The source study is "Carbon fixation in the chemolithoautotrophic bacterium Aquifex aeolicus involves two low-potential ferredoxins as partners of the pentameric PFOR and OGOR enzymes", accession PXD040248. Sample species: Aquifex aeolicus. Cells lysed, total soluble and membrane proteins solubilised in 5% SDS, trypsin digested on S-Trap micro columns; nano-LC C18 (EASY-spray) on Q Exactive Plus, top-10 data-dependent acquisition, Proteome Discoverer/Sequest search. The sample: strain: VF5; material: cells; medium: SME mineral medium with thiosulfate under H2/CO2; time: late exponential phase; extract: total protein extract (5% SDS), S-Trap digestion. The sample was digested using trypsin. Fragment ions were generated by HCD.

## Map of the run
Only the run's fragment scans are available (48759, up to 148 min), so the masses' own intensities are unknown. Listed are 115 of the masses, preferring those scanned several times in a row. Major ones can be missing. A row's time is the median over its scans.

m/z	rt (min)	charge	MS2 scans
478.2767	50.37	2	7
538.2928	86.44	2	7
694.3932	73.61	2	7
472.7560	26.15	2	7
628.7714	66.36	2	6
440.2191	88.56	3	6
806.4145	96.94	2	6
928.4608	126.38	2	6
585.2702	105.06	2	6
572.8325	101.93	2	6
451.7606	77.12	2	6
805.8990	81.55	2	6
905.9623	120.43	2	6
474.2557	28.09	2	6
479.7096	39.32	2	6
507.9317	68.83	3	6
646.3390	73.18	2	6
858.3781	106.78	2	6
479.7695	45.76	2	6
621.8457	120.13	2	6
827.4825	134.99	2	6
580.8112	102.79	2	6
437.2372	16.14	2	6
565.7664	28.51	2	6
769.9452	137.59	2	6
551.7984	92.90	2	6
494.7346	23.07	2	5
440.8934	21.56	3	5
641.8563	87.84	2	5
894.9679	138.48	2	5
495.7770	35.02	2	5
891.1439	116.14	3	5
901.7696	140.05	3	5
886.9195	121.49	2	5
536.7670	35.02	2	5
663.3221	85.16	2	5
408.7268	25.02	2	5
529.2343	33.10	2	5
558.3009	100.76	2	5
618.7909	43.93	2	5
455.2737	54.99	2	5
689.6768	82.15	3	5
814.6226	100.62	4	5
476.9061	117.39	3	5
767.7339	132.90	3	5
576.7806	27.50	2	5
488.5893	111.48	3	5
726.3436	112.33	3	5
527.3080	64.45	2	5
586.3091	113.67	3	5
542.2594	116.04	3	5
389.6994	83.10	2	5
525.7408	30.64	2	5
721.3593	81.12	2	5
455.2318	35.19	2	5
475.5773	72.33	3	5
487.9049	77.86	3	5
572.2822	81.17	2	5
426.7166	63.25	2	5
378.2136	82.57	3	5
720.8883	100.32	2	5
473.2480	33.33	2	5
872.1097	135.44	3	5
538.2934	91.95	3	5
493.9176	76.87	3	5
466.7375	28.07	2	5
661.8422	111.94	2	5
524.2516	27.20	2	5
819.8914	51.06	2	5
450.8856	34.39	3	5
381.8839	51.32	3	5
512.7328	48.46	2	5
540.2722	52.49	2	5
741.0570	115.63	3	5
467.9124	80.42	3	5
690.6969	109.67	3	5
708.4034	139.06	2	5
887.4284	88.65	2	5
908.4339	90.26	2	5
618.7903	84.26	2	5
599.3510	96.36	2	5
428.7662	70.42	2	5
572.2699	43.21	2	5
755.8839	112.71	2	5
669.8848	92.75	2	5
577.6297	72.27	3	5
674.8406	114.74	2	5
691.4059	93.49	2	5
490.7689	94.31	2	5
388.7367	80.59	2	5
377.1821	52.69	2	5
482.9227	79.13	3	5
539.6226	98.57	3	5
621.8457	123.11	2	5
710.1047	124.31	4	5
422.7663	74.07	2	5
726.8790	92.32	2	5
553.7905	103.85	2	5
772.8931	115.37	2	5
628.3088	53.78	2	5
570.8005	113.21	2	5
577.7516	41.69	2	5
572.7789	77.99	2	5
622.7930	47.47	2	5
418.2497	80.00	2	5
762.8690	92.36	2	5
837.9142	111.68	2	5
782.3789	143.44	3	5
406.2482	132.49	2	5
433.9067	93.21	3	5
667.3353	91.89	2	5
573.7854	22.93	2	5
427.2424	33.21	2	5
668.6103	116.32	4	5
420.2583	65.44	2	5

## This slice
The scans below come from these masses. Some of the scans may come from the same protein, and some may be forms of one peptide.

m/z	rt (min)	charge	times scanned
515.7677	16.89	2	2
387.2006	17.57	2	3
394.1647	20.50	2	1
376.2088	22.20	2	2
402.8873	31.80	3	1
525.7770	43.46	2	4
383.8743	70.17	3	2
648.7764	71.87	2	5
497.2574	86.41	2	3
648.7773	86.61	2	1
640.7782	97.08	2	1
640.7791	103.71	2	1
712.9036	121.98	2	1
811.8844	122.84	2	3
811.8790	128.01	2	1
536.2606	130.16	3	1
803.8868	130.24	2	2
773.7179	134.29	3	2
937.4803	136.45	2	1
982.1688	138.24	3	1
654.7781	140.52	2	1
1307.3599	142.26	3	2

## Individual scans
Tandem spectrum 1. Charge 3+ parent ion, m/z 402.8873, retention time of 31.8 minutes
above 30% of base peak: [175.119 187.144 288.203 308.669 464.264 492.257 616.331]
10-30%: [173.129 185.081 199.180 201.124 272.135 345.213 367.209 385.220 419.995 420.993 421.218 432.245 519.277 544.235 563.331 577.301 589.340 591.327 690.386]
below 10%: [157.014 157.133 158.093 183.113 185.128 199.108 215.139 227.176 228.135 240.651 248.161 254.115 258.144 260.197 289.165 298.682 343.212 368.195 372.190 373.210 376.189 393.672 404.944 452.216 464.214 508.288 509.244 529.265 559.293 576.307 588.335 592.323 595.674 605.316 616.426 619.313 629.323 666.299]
Ions assigned: 248.161 y2 +TK, 345.213 y3 +P, 432.245 y4 +S, 519.277 y5 +S, 616.331 y6 +P, 308.669 y6++, 421.218 b3 +RTY, 492.257 b4 +A, 591.327 b5 +V, 464.264 a4, 563.331 a5
Best match: RTYAVPSSPTK, 0.99
Protein: Thiazole synthase (thiG, O67926)

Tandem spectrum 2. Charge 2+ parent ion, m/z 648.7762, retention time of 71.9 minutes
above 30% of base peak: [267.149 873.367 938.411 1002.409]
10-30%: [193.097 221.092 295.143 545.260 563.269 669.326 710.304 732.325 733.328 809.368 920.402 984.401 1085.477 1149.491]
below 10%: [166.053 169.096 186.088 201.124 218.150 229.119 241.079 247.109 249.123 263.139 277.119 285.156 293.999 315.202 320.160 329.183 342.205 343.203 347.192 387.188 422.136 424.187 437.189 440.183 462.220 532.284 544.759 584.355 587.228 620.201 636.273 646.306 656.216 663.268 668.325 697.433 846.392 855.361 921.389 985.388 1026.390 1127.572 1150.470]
Ions assigned: 218.150 y2 +AK, 347.192 y3 +E, 462.220 y4 +D, 563.269 y5 +T, 710.304 y6 +M[+15.9949], 873.367 y7 +Y, 437.189 y7++, 1002.409 y8 +E, 295.143 b2 +FF, 424.187 b3 +E, 201.124 y2-NH3, 329.183 y3-H2O, 545.260 y5-H2O, 646.306 y6-CH4SO, 809.368 y7-CH4SO, 855.361 y7-H2O, 938.411 y8-CH4SO, 984.401 y8-H2O, 985.388 y8-NH3, 1085.477 y9-CH4SO, 267.149 a2, 249.123 int FE-CO, 277.119 int FE, 440.183 int FEY
Best match: FFEYM[+15.9949]TDEAK, 0.99
Protein: Ferredoxin oxidoreductase beta subunit (forB1, O67255)

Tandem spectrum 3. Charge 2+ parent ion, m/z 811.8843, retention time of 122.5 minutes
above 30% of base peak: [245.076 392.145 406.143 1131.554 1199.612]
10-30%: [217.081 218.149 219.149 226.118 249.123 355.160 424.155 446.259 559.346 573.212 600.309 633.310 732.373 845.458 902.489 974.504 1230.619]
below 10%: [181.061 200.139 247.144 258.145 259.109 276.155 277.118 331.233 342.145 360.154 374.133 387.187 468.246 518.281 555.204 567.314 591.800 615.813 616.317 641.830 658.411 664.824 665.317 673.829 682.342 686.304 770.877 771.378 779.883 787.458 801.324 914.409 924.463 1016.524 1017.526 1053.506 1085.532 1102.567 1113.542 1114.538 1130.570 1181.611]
Ions assigned: 276.155 y2 +EK, 518.281 y4 +LE, 633.310 y5 +D, 732.373 y6 +V, 845.458 y7 +I, 974.504 y8 +E, 1102.567 y9 +Q, 1199.612 y10 +P, 600.309 y10++, 673.829 y11++ +M[+15.9949], 277.118 b2 +EF, 424.155 b3 +M[+15.9949], 258.145 y2-H2O, 387.187 y3-H2O, 1085.532 y9-NH3, 1181.611 y10-H2O, 591.800 y10-NH3++, 641.830 y11-CH4SO++, 664.824 y11-H2O++, 665.317 y11-NH3++, 259.109 b2-H2O, 360.154 b3-CH4SO, 406.143 b3-H2O, 249.123 a2, 779.883 precursor-CH4SO++, 355.160 int PQE, 468.246 int PQEI, 567.314 int PQEIV, 682.342 int PQEIVD
Best match: EFM[+15.9949]PQEIVDLEEK, 0.99
Protein: Ferredoxin oxidoreductase beta subunit (forB1, O67255)

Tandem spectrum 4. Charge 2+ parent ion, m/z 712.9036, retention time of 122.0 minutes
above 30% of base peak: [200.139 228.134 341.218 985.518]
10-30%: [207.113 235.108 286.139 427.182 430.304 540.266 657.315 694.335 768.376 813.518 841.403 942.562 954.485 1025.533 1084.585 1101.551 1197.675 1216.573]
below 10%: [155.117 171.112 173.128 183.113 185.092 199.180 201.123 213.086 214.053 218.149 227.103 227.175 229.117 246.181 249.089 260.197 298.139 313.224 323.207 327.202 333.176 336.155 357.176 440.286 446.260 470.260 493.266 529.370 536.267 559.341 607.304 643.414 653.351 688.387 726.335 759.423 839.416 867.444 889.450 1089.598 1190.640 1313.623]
Ions assigned: 218.149 y2 +AK, 333.176 y3 +D, 446.260 y4 +I, 559.341 y5 +I, 688.387 y6 +E, 759.423 y7 +A, 985.518 y9 +PE, 493.266 y9++, 1084.585 y10 +V, 1197.675 y11 +L, 228.134 b2 +NI, 341.218 b3 +L, 440.286 b4 +V, 201.123 y2-NH3, 323.207 b3-H2O, 200.139 a2, 313.224 a3, 199.180 int IL-CO, 227.103 int PE, 227.175 int IL, 229.117 int ID, 298.139 int PEA, 427.182 int PEAE, 540.266 int PEAEI, 653.351 int PEAEII
Best match: NILVPEAEIIDAK, 0.99
Protein: Dihydroorotase (pyrC, O66990)
Probably mixed in: GIDIALFSAGGSTSK (2+, m/z 712.37): 171.112 b2, 286.139 b3, 470.260 b5, 536.267 y6, 607.304 y7, 694.335 y8, 841.403 y9, 954.485 y10

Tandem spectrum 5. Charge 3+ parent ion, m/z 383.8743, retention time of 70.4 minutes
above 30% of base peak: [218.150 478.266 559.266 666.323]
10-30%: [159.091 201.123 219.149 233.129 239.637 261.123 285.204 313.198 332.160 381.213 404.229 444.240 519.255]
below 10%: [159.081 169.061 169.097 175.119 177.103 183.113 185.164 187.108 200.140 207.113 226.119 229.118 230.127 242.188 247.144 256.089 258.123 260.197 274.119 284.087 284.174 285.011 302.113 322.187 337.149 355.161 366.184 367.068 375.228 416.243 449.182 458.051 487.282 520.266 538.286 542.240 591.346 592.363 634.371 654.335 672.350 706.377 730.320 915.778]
Ions assigned: 218.150 y2 +AK, 381.213 y3 +Y, 478.266 y4 +P, 239.637 y4++, 591.346 y5 +L, 706.377 y6 +D, 313.198 b3 +RGV, 444.240 b4 +M, 559.266 b5 +D, 672.350 b6 +L, 200.140 y2-H2O, 201.123 y2-NH3, 542.240 b5-NH3, 654.335 b6-H2O, 285.204 a3, 416.243 a4, 229.118 int DL, 233.129 int PY-CO, 261.123 int PY, 332.160 int PYA
Best match: RGVMDLPYAK, 0.99
Protein: Ferredoxin oxidoreductase beta subunit (forB1, O67255)

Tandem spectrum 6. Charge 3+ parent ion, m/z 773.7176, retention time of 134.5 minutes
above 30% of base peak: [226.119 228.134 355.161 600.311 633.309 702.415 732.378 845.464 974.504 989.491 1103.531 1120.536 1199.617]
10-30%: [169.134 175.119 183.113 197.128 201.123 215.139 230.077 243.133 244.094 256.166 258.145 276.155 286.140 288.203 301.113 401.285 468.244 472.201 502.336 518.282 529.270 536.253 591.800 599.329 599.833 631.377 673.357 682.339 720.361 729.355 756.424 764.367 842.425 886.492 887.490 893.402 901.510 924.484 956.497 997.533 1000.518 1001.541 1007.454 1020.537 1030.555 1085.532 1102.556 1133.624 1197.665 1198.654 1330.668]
Relative to scan 3, the neutral mass is about 696.38 Da heavier. The peaks in common include scan 3's y4, y5, y6, y7, y8, y9, y10 and y10++. Shifted by that mass: that scan's b3 to 1120.536 (b9 here).
Ions assigned: 276.155 y2 +EK, 518.282 y4 +LE, 633.309 y5 +D, 732.378 y6 +V, 845.464 y7 +I, 974.504 y8 +E, 1102.556 y9 +Q, 1199.617 y10 +P, 600.311 y10++, 924.484 y15++, 1103.531 y18++ +NED, 228.134 b2 +IN, 472.201 b4 +ED, 842.425 b7 +LKE, 989.491 b8 +F, 1120.536 b9 +M, 258.145 y2-H2O, 956.497 y8-H2O, 1085.532 y9-NH3, 591.800 y10-NH3++, 215.139 int EI-CO, 226.119 int PQ, 243.133 int EI, 244.094 int NE, 355.161 int PQE, 468.244 int PQEI, 536.253 int KEFM, 682.339 int PQEIVD
Best match: INEDLKEFMPQEIVDLEEK, 0.99
Protein: Ferredoxin oxidoreductase beta subunit (forB1, O67255)

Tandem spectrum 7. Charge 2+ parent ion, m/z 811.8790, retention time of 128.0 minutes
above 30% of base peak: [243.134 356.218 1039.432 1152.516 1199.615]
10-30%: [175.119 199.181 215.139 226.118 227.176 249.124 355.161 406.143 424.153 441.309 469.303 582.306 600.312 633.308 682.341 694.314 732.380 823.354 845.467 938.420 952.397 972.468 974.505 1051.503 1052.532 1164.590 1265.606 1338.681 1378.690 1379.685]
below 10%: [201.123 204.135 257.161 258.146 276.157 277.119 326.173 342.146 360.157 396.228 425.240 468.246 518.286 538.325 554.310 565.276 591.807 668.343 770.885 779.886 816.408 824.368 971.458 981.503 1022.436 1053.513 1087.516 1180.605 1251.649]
Same precursor as scan 3, but 6 min later. Shared peaks include scan 3's y2, y4, y5, y6, y7, y8, y10 and y10++.
Ions assigned: 276.157 y2 +EK, 518.286 y4 +LE, 633.308 y5 +D, 732.380 y6 +V, 845.467 y7 +I, 974.505 y8 +E, 1199.615 y10 +PQ, 600.312 y10++, 277.119 b2 +EF, 424.153 b3 +M[+15.9949], 258.146 y2-H2O, 591.807 y10-NH3++, 360.157 b3-CH4SO, 406.143 b3-H2O, 249.124 a2, 779.886 precursor-CH4SO++, 355.161 int PQE, 468.246 int PQEI, 682.341 int PQEIVD
Best match: EFM[+15.9949]PQEIVDLEEK, 0.90
Protein: Ferredoxin oxidoreductase beta subunit (forB1, O67255)

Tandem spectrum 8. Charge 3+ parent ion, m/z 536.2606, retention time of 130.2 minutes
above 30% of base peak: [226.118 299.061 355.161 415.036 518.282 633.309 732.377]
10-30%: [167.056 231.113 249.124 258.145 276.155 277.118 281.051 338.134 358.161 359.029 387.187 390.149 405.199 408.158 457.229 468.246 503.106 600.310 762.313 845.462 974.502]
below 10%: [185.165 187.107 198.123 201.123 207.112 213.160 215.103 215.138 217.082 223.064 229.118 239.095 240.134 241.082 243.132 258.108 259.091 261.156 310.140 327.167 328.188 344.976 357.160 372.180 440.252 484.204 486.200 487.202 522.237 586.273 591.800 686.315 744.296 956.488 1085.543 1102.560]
Compared with scan 7, this peptide measures about 15.98 Da lighter. Shared peaks include that scan's b2, y2, y4, y5, y6, y7, y8 and y10++.
Ions assigned: 276.155 y2 +EK, 405.199 y3 +E, 518.282 y4 +L, 633.309 y5 +D, 732.377 y6 +V, 845.462 y7 +I, 974.502 y8 +E, 1102.560 y9 +Q, 600.310 y10++ +P, 277.118 b2 +EF, 408.158 b3 +M, 762.313 b6 +PQE, 258.145 y2-H2O, 387.187 y3-H2O, 956.488 y8-H2O, 1085.543 y9-NH3, 591.800 y10-NH3++, 390.149 b3-H2O, 487.202 b4-H2O, 744.296 b6-H2O, 249.124 a2, 185.165 int IV-CO, 187.107 int VD-CO, 198.123 int PQ-CO, 201.123 int DL-CO, 213.160 int IV, 215.103 int VD, 215.138 int EI-CO, 226.118 int PQ, 229.118 int DL, 241.082 int EE-H2O, 243.132 int EI, 258.108 int QE, 259.091 int EE, 328.188 int IVD, 355.161 int PQE, 357.160 int MPQ, 358.161 int DLE, 457.229 int EIVD, 468.246 int PQEI, 486.200 int MPQE
Best match: EFMPQEIVDLEEK, 0.99
Protein: Ferredoxin oxidoreductase beta subunit (forB1, O67255)

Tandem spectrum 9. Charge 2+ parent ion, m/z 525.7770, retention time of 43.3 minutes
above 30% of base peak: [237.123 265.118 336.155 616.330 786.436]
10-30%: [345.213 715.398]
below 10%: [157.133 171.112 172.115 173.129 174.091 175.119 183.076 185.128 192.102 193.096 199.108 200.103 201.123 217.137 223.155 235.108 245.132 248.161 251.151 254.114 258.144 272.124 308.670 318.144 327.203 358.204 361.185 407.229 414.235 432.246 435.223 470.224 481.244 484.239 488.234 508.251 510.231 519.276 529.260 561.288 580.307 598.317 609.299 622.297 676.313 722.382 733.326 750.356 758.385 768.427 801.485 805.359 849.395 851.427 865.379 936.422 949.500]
Compared with scan 1, this peptide measures about 156.10 Da lighter. Shared peaks include scan 1's y2, y3, y4, y5, y6 and y6++. Shifted by that mass: that scan's b3 to 265.118 (b2 here), b4 to 336.155 (b3 here), b5 to 435.223 (b4 here).
Ions assigned: 248.161 y2 +TK, 345.213 y3 +P, 432.246 y4 +S, 519.276 y5 +S, 616.330 y6 +P, 308.670 y6++, 715.398 y7 +V, 358.204 y7++, 786.436 y8 +A, 949.500 y9 +Y, 265.118 b2 +TY, 336.155 b3 +A, 435.223 b4 +V, 327.203 y3-H2O, 414.235 y4-H2O, 598.317 y6-H2O, 768.427 y8-H2O, 318.144 b3-H2O, 237.123 a2, 407.229 a4, 171.112 int AV, 199.108 int PT, 235.108 int YA, 254.114 int PSS-H2O, 272.124 int PSS, 470.224 int PSSPT
Best match: TYAVPSSPTK, 0.99
Protein: Thiazole synthase (thiG, O67926)
Probably mixed in: LADQNFADR (2+, m/z 525.26): 175.119 y1, 185.128 b2, 361.185 y3, 508.251 y4, 622.297 y5, 750.356 y6, 865.379 y7, 936.422 y8

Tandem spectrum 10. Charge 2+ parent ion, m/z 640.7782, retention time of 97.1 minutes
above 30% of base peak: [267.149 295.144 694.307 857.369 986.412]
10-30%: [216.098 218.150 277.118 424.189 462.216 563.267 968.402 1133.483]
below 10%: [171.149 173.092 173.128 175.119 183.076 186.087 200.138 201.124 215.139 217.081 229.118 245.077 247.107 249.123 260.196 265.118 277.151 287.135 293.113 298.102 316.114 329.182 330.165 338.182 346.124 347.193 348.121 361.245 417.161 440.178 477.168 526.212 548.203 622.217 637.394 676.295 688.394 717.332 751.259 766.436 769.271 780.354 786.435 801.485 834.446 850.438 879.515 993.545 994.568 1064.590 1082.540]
Against scan 2, this peptide measures about 16.00 Da lighter. The peaks in common include that scan's b2, b3, y2, y3, y4 and y5. Shifted by that mass: scan 2's y6 to 694.307, y7 to 857.369, y8 to 986.412.
Ions assigned: 218.150 y2 +AK, 347.193 y3 +E, 462.216 y4 +D, 563.267 y5 +T, 694.307 y6 +M, 857.369 y7 +Y, 986.412 y8 +E, 1133.483 y9 +F, 295.144 b2 +FF, 424.189 b3 +E, 200.138 y2-H2O, 201.124 y2-NH3, 329.182 y3-H2O, 330.165 y3-NH3, 676.295 y6-H2O, 968.402 y8-H2O, 267.149 a2, 217.081 int TD, 245.077 int DE, 249.123 int FE-CO, 265.118 int EY-CO, 277.118 int FE, 293.113 int EY, 298.102 int DEA-H2O, 316.114 int DEA, 346.124 int TDE, 348.121 int MTD, 417.161 int TDEA, 440.178 int FEY, 477.168 int MTDE
Best match: FFEYMTDEAK, 0.99
Protein: Ferredoxin oxidoreductase beta subunit (forB1, O67255)

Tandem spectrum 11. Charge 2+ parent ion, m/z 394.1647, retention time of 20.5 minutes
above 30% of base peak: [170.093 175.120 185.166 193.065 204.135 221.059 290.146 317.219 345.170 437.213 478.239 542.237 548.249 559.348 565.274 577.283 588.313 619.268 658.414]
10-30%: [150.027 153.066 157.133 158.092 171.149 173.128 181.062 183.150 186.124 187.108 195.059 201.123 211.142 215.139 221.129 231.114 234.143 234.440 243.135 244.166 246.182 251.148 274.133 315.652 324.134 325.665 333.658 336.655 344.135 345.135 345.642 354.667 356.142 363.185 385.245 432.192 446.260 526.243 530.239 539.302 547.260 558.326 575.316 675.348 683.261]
Ions assigned: no assignments
Best match: unidentified

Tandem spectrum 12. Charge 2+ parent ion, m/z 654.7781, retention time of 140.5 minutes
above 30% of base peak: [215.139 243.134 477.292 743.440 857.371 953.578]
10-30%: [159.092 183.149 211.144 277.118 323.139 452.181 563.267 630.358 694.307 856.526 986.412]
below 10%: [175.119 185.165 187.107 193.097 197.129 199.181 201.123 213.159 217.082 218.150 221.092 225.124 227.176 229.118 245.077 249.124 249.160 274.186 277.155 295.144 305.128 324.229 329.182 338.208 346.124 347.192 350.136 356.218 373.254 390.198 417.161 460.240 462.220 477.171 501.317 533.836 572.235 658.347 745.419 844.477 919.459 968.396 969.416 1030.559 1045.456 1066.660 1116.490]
Compared with scan 10, the neutral mass is about 28.00 Da heavier. The peaks in common include that scan's y2, y3, y4, y5, y6, y7 and y8. Moved by the same mass: that scan's b2 to 323.139, b3 to 452.181.
Ions assigned: 218.150 y2 +AK, 347.192 y3 +E, 462.220 y4 +D, 563.267 y5 +T, 694.307 y6 +M, 857.371 y7 +Y, 986.412 y8 +E, 323.139 b2 +[+27.9949]-FF, 452.181 b3 +E, 201.123 y2-NH3, 329.182 y3-H2O, 968.396 y8-H2O, 305.128 b2-H2O, 295.144 a2, 346.124 int TDE, 417.161 int TDEA
Best match: [+27.9949]-FFEYMTDEAK, 0.85; else something unlisted, 0.15
Protein: Ferredoxin oxidoreductase beta subunit (forB1, O67255)

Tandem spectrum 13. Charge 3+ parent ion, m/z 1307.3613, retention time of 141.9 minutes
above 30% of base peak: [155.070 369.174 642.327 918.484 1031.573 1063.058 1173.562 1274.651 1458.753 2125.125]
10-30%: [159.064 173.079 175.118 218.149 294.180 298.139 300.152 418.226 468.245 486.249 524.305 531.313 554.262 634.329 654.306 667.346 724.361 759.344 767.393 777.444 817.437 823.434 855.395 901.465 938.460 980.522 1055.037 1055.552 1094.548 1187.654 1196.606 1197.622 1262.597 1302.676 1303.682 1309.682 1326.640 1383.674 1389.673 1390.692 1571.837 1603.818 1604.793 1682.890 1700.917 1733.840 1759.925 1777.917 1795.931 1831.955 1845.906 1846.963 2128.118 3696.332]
Ions assigned: 218.149 y2 +AK, 418.226 y4 +AE, 531.313 y5 +L, 817.437 y8 +NTA, 918.484 y9 +T, 1031.573 y10 +L, 1187.654 y12 +GV, 1302.676 y13 +D, 1458.753 y15 +GV, 1571.837 y16 +L, 1700.917 y17 +E, 1831.955 y18 +M, 2125.125 y21 +PPV, 1063.058 y21++, 300.152 b3 +EAV, 486.249 b5 +SV, 901.465 y9-NH3, 1682.890 y17-H2O, 369.174 b4-H2O, 468.245 b5-H2O, 777.444 b8-H2O, 294.180 int PPV, 524.305 int PVIVD, 554.262 int PPVME, 667.346 int PPVMEL, 1303.682 y13 13C
Best match: EAVSVPVIVDAGIGSATDIPPVMELGVDGVLTNTALAEAK isolated at M+1, 0.90
Protein: Thiazole synthase (thiG, O67926)

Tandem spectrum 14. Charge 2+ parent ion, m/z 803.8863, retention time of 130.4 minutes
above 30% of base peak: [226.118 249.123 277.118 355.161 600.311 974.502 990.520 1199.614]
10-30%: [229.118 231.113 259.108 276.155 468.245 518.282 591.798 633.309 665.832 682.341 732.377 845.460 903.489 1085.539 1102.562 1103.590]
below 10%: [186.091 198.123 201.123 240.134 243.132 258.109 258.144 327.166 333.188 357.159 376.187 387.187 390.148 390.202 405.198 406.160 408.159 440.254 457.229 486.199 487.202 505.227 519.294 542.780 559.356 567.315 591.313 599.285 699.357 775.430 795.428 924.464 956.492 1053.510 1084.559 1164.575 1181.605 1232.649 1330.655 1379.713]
The same neutral mass as scan 8, at another charge and at about the same time. The peaks in common include that scan's y3, y4, y5, y6, y7, y8, y9 and y10++.
Ions assigned: 276.155 y2 +EK, 405.198 y3 +E, 518.282 y4 +L, 633.309 y5 +D, 732.377 y6 +V, 845.460 y7 +I, 974.502 y8 +E, 1102.562 y9 +Q, 1199.614 y10 +P, 600.311 y10++, 1330.655 y11 +M, 665.832 y11++, 277.118 b2 +EF, 408.159 b3 +M, 258.144 y2-H2O, 387.187 y3-H2O, 956.492 y8-H2O, 1084.559 y9-H2O, 1085.539 y9-NH3, 542.780 y9-H2O++, 1181.605 y10-H2O, 591.798 y10-NH3++, 259.108 b2-H2O, 390.148 b3-H2O, 487.202 b4-H2O, 249.123 a2, 198.123 int PQ-CO, 226.118 int PQ, 243.132 int EI, 258.109 int QE, 355.161 int PQE, 357.159 int MPQ, 457.229 int EIVD, 468.245 int PQEI, 486.199 int MPQE, 567.315 int PQEIV, 682.341 int PQEIVD
Best match: EFMPQEIVDLEEK, 0.99
Protein: Ferredoxin oxidoreductase beta subunit (forB1, O67255)
Probably mixed in: VEFELSGATDLISAR (2+, m/z 804.42): 229.118 b2, 333.188 y3, 376.187 b3, 505.227 b4, 559.356 y5, 775.430 y7, 903.489 y9, 990.520 y10, 1232.649 y12, 1379.713 y13

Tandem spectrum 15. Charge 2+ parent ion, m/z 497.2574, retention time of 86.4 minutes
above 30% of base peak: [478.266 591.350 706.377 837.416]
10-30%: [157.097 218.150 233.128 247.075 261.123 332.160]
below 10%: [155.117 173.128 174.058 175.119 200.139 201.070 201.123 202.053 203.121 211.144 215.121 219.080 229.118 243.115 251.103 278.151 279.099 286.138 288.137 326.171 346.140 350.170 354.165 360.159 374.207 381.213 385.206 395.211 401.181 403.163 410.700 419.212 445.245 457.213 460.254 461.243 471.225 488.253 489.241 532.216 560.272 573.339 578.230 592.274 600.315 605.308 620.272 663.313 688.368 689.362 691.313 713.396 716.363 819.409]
Compared with scan 5, this peptide measures about 156.10 Da lighter. Recurring here: that scan's y2, y3, y4, y5 and y6. Shifted by that mass: that scan's b3 to 157.097 (b2 here), b4 to 288.137 (b3 here), b5 to 403.163 (b4 here).
Ions assigned: 218.150 y2 +AK, 381.213 y3 +Y, 478.266 y4 +P, 591.350 y5 +L, 706.377 y6 +D, 837.416 y7 +M, 419.212 y7++, 157.097 b2 +GV, 288.137 b3 +M, 403.163 b4 +D, 200.139 y2-H2O, 201.123 y2-NH3, 460.254 y4-H2O, 461.243 y4-NH3, 688.368 y6-H2O, 819.409 y7-H2O, 410.700 y7-NH3++, 488.253 precursor-H2O++, 211.144 int LP, 219.080 int MD-CO, 229.118 int DL, 233.128 int PY-CO, 247.075 int MD, 261.123 int PY, 326.171 int DLP, 332.160 int PYA, 346.140 int VMD, 360.159 int MDL, 374.207 int LPY, 445.245 int LPYA, 457.213 int MDLP
Best match: GVMDLPYAK, 0.99
Protein: Ferredoxin oxidoreductase beta subunit (forB1, O67255)

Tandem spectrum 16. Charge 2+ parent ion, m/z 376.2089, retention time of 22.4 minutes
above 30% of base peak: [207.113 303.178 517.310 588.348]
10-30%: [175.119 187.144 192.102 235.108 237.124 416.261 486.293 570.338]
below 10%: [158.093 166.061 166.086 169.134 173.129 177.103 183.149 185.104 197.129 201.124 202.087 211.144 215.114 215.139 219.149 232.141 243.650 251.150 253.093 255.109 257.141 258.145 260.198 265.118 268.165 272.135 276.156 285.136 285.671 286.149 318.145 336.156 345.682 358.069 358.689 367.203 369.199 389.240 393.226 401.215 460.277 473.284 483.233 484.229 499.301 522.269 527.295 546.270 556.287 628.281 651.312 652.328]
Ions assigned: 175.119 y1 +R, 232.141 y2 +G, 303.178 y3 +A, 416.261 y4 +I, 517.310 y5 +T, 588.348 y6 +A, 235.108 b2 +YA, 336.156 b3 +T, 158.093 y1-NH3, 215.114 y2-NH3, 286.149 y3-NH3, 499.301 y5-H2O, 570.338 y6-H2O, 285.671 y6-H2O++, 318.145 b3-H2O, 207.113 a2, 367.203 precursor-H2O++, 187.144 int TI-CO, 197.129 int TI-H2O, 215.139 int TI
Best match: YATIAGR, 0.99
Protein: Thiazole synthase (thiG, O67926)

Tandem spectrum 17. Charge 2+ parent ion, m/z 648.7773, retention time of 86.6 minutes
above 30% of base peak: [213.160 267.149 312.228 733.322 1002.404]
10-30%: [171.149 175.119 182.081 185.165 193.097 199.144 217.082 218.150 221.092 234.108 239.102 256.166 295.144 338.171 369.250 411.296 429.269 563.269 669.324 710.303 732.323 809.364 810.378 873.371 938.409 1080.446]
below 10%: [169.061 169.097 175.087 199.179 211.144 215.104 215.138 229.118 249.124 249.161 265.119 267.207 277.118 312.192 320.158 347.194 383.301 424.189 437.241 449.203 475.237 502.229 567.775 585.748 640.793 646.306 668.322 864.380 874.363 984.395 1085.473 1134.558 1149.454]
Same precursor as scan 2, but 15 min later. Recurring here: scan 2's b2, b3, y2, y3, y5, y6, y7 and y8.
Ions assigned: 218.150 y2 +AK, 347.194 y3 +E, 563.269 y5 +TD, 710.303 y6 +M[+15.9949], 873.371 y7 +Y, 1002.404 y8 +E, 1149.454 y9 +F, 295.144 b2 +FF, 424.189 b3 +E, 646.306 y6-CH4SO, 809.364 y7-CH4SO, 938.409 y8-CH4SO, 984.395 y8-H2O, 1085.473 y9-CH4SO, 267.149 a2
Best match: FFEYM[+15.9949]TDEAK, 0.99
Protein: Ferredoxin oxidoreductase beta subunit (forB1, O67255)

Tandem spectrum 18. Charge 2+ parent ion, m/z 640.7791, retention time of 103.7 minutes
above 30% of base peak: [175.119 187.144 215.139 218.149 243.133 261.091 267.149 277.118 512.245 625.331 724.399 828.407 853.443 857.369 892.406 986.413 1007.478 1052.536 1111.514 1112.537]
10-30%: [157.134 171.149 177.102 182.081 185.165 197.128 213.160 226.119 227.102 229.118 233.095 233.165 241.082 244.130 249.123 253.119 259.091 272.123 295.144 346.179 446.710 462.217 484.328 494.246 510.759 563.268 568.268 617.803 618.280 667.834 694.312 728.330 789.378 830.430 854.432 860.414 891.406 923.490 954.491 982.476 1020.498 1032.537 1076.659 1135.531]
Same precursor as scan 10, but 7 min later. Shared peaks include scan 10's b2, y2, y4, y5, y6, y7 and y8.
Ions assigned: 218.149 y2 +AK, 462.217 y4 +DE, 563.268 y5 +T, 694.312 y6 +M, 857.369 y7 +Y, 986.413 y8 +E, 295.144 b2 +FF, 267.149 a2
Best match: FFEYMTDEAK, 0.99
Protein: Ferredoxin oxidoreductase beta subunit (forB1, O67255)
Probably mixed in: ERPEIVEEELVVDKPM[+15.9949]SVEDAK (4+, m/z 640.07): 512.245 b4, 625.331 b5, 724.399 b6, 853.443 b7, 892.406 y8, 982.476 b8, 1020.498 y9, 1135.531 y10

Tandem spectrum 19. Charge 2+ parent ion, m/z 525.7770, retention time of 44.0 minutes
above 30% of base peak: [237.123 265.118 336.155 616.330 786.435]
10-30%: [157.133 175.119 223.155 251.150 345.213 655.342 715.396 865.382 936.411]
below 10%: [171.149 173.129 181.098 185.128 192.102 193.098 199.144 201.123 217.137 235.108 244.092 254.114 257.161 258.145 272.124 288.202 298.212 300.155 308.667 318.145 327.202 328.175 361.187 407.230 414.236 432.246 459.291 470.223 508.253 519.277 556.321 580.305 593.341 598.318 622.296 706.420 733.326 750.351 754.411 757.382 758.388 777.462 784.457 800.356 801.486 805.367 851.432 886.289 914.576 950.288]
The same precursor as scan 9. Recurring here: scan 9's b3, y3, y4, y5, y6, y6++, y7 and y8.
Ions assigned: 345.213 y3 +PTK, 432.246 y4 +S, 519.277 y5 +S, 616.330 y6 +P, 308.667 y6++, 715.396 y7 +V, 786.435 y8 +A, 265.118 b2 +TY, 336.155 b3 +A, 327.202 y3-H2O, 414.236 y4-H2O, 598.318 y6-H2O, 300.155 y6-NH3++, 318.145 b3-H2O, 237.123 a2, 235.108 int YA, 254.114 int PSS-H2O, 272.124 int PSS, 470.223 int PSSPT
Best match: TYAVPSSPTK, 0.99
Protein: Thiazole synthase (thiG, O67926)
Probably mixed in: HIQTILAQK (2+, m/z 526.31): 251.150 b2, 459.291 y4, 593.341 b5, 706.420 b6, 777.462 b7, 801.486 y7

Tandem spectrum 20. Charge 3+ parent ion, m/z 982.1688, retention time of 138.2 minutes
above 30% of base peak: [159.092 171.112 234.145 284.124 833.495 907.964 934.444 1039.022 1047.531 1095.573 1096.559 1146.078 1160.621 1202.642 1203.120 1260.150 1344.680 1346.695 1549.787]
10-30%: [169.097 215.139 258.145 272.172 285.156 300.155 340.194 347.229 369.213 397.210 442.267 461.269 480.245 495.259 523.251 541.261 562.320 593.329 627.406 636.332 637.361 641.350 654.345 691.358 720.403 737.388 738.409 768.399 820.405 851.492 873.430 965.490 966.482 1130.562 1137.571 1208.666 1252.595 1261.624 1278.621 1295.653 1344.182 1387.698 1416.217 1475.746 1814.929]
Ions assigned: 234.145 y2 +SK, 347.229 y3 +L, 461.269 y4 +N, 562.320 y5 +T, 691.358 y6 +E, 820.405 y7 +E, 934.444 y8 +N, 1047.531 y9 +L, 1160.621 y10 +I, 1346.695 y11 +W, 1475.746 y12 +E, 1814.929 y15 +PNK, 907.964 y15++, 965.490 y16++ +D, 1039.022 y17++ +F, 1095.573 y18++ +I, 1146.078 y19++ +T, 1202.642 y20++ +I, 1260.150 y21++ +D, 1295.653 y22++ +A, 1344.182 y23++ +P, 1387.698 y24++ +S, 1416.217 y25++ +G, 171.112 b2 +LG, 258.145 b3 +S, 541.261 b6 +PAD, 654.345 b7 +I, 1130.562 b11, 1137.571 y19-NH3++, 523.251 b6-H2O, 636.332 b7-H2O, 737.388 b8-H2O, 169.097 int PA, 215.139 int IT, 284.124 int PAD, 300.155 int ADI, 397.210 int PADI, 768.399 int PNKEWI, 159.092 W immonium, 1344.680 y23++ 13C
Best match: LGSPADITIFDPNKEWILNEETNLSK, 0.99
Protein: Dihydroorotase (pyrC, O66990)

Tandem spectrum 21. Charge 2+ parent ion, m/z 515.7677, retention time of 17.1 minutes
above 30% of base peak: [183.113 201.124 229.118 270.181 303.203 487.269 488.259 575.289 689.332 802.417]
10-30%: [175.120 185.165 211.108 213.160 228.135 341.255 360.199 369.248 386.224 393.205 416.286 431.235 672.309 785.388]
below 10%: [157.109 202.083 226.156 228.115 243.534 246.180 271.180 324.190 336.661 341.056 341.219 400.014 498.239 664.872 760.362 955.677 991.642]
Ions assigned: 175.120 y1 +R, 360.199 y3 +NA, 431.235 y4 +A, 488.259 y5 +G, 575.289 y6 +S, 689.332 y7 +N, 802.417 y8 +L, 229.118 b2 +EV, 785.388 b8, 157.109 y1-H2O, 672.309 y7-NH3, 336.661 y7-NH3++, 393.205 y8-NH3++, 211.108 b2-H2O, 324.190 b3-H2O, 201.124 a2, 185.165 int VL-CO, 202.083 int NS, 213.160 int VL, 228.135 int LN
Best match: EVLNSGANAR, 0.99
Protein: Dihydroorotase (pyrC, O66990)

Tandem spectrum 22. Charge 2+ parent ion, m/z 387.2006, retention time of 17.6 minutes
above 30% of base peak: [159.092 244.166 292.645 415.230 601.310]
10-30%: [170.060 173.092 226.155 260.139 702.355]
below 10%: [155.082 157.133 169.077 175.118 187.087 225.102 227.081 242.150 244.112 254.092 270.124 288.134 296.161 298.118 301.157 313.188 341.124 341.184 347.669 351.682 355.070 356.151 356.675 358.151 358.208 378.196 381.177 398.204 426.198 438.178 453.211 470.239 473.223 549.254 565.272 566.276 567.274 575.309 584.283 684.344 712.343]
Ions assigned: 244.166 y2 +PK, 358.208 y3 +N, 415.230 y4 +G, 601.310 y5 +W, 301.157 y5++, 702.355 y6 +T, 351.682 y6++, 173.092 b2 +AT, 226.155 y2-H2O, 341.184 y3-NH3, 398.204 y4-NH3, 584.283 y5-NH3, 292.645 y5-NH3++, 684.344 y6-H2O, 155.082 b2-H2O, 378.196 precursor-H2O++, 260.139 int TW-CO, 270.124 int TW-H2O, 288.134 int TW, 358.151 int WGN, 159.092 W immonium
Best match: ATWGNPK, 0.99
Protein: Ferredoxin oxidoreductase beta subunit (forB1, O67255)

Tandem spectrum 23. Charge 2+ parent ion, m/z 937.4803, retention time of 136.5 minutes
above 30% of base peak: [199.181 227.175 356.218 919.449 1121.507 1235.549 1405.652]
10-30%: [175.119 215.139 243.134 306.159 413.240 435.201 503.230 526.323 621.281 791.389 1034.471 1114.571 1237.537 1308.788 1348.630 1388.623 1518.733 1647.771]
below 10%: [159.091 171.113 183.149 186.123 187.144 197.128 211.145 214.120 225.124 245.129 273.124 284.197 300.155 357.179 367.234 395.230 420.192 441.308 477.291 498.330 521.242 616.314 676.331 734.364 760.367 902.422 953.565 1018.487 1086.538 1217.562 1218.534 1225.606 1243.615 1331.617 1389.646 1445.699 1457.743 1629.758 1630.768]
Ions assigned: 175.119 y1 +R, 306.159 y2 +M, 435.201 y3 +E, 621.281 y4 +W, 734.364 y5 +L, 791.389 y6 +G, 919.449 y7 +Q, 1034.471 y8 +D, 1121.507 y9 +S, 1235.549 y10 +N, 1348.630 y11 +L, 1405.652 y12 +G, 1518.733 y13 +I, 1647.771 y14 +E, 227.175 b2 +IL, 356.218 b3 +E, 526.323 b5 +IG, 902.422 y7-NH3, 1388.623 y12-NH3, 1629.758 y14-H2O, 199.181 a2, 498.330 a5, 171.113 int IG, 215.139 int LE-CO, 225.124 int LE-H2O, 243.134 int LE, 284.197 int IGL, 300.155 int EIG, 413.240 int LEIG, 159.091 W immonium, 1630.768 y14-H2O 13C
Best match: ILEIGLNSDQGLWEMR, 0.99
Protein: Ferredoxin oxidoreductase beta subunit (forB1, O67255)

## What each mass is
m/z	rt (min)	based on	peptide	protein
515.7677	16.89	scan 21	EVLNSGANAR	pyrC
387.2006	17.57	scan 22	ATWGNPK	forB1
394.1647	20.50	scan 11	unknown	-
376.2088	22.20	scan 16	YATIAGR	thiG
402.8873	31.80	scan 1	RTYAVPSSPTK	thiG
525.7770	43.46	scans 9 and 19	TYAVPSSPTK	thiG
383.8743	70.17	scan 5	RGVMDLPYAK	forB1
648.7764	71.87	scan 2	FFEYM[+15.9949]TDEAK	forB1
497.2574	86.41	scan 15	GVMDLPYAK	forB1
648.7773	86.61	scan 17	FFEYM[+15.9949]TDEAK	forB1
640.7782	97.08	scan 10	FFEYMTDEAK	forB1
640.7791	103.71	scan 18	FFEYMTDEAK	forB1
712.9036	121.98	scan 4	NILVPEAEIIDAK	pyrC
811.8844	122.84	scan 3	EFM[+15.9949]PQEIVDLEEK	forB1
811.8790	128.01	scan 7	EFM[+15.9949]PQEIVDLEEK	forB1
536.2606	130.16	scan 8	EFMPQEIVDLEEK	forB1
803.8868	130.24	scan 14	EFMPQEIVDLEEK	forB1
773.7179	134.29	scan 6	INEDLKEFMPQEIVDLEEK	forB1
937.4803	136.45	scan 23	ILEIGLNSDQGLWEMR	forB1
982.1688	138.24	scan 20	LGSPADITIFDPNKEWILNEETNLSK	pyrC
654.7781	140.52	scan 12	[+27.9949]-FFEYMTDEAK	forB1
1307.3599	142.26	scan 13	EAVSVPVIVDAGIGSATDIPPVMELGVDGVLTNTALAEAK isolated at M+1	thiG

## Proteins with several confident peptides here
- Scans 1, 9, 13, 16 and 19: 4 peptides of Thiazole synthase (thiG, O67926). These scans cover residues 184-223, 234-240 and 251-261 of its 267 residues.
- Scans 2, 3, 5, 6, 7, 8, 10, 12, 14, 15, 17, 18, 22 and 23: 7 peptides of Ferredoxin oxidoreductase beta subunit (forB1, O67255). These scans cover residues 8-43, 241-256 and 265-274 of its 286 residues.
- Scans 4, 20 and 21: 3 peptides of Dihydroorotase (pyrC, O66990). These scans cover residues 37-49, 267-276 and 369-394 of its 422 residues.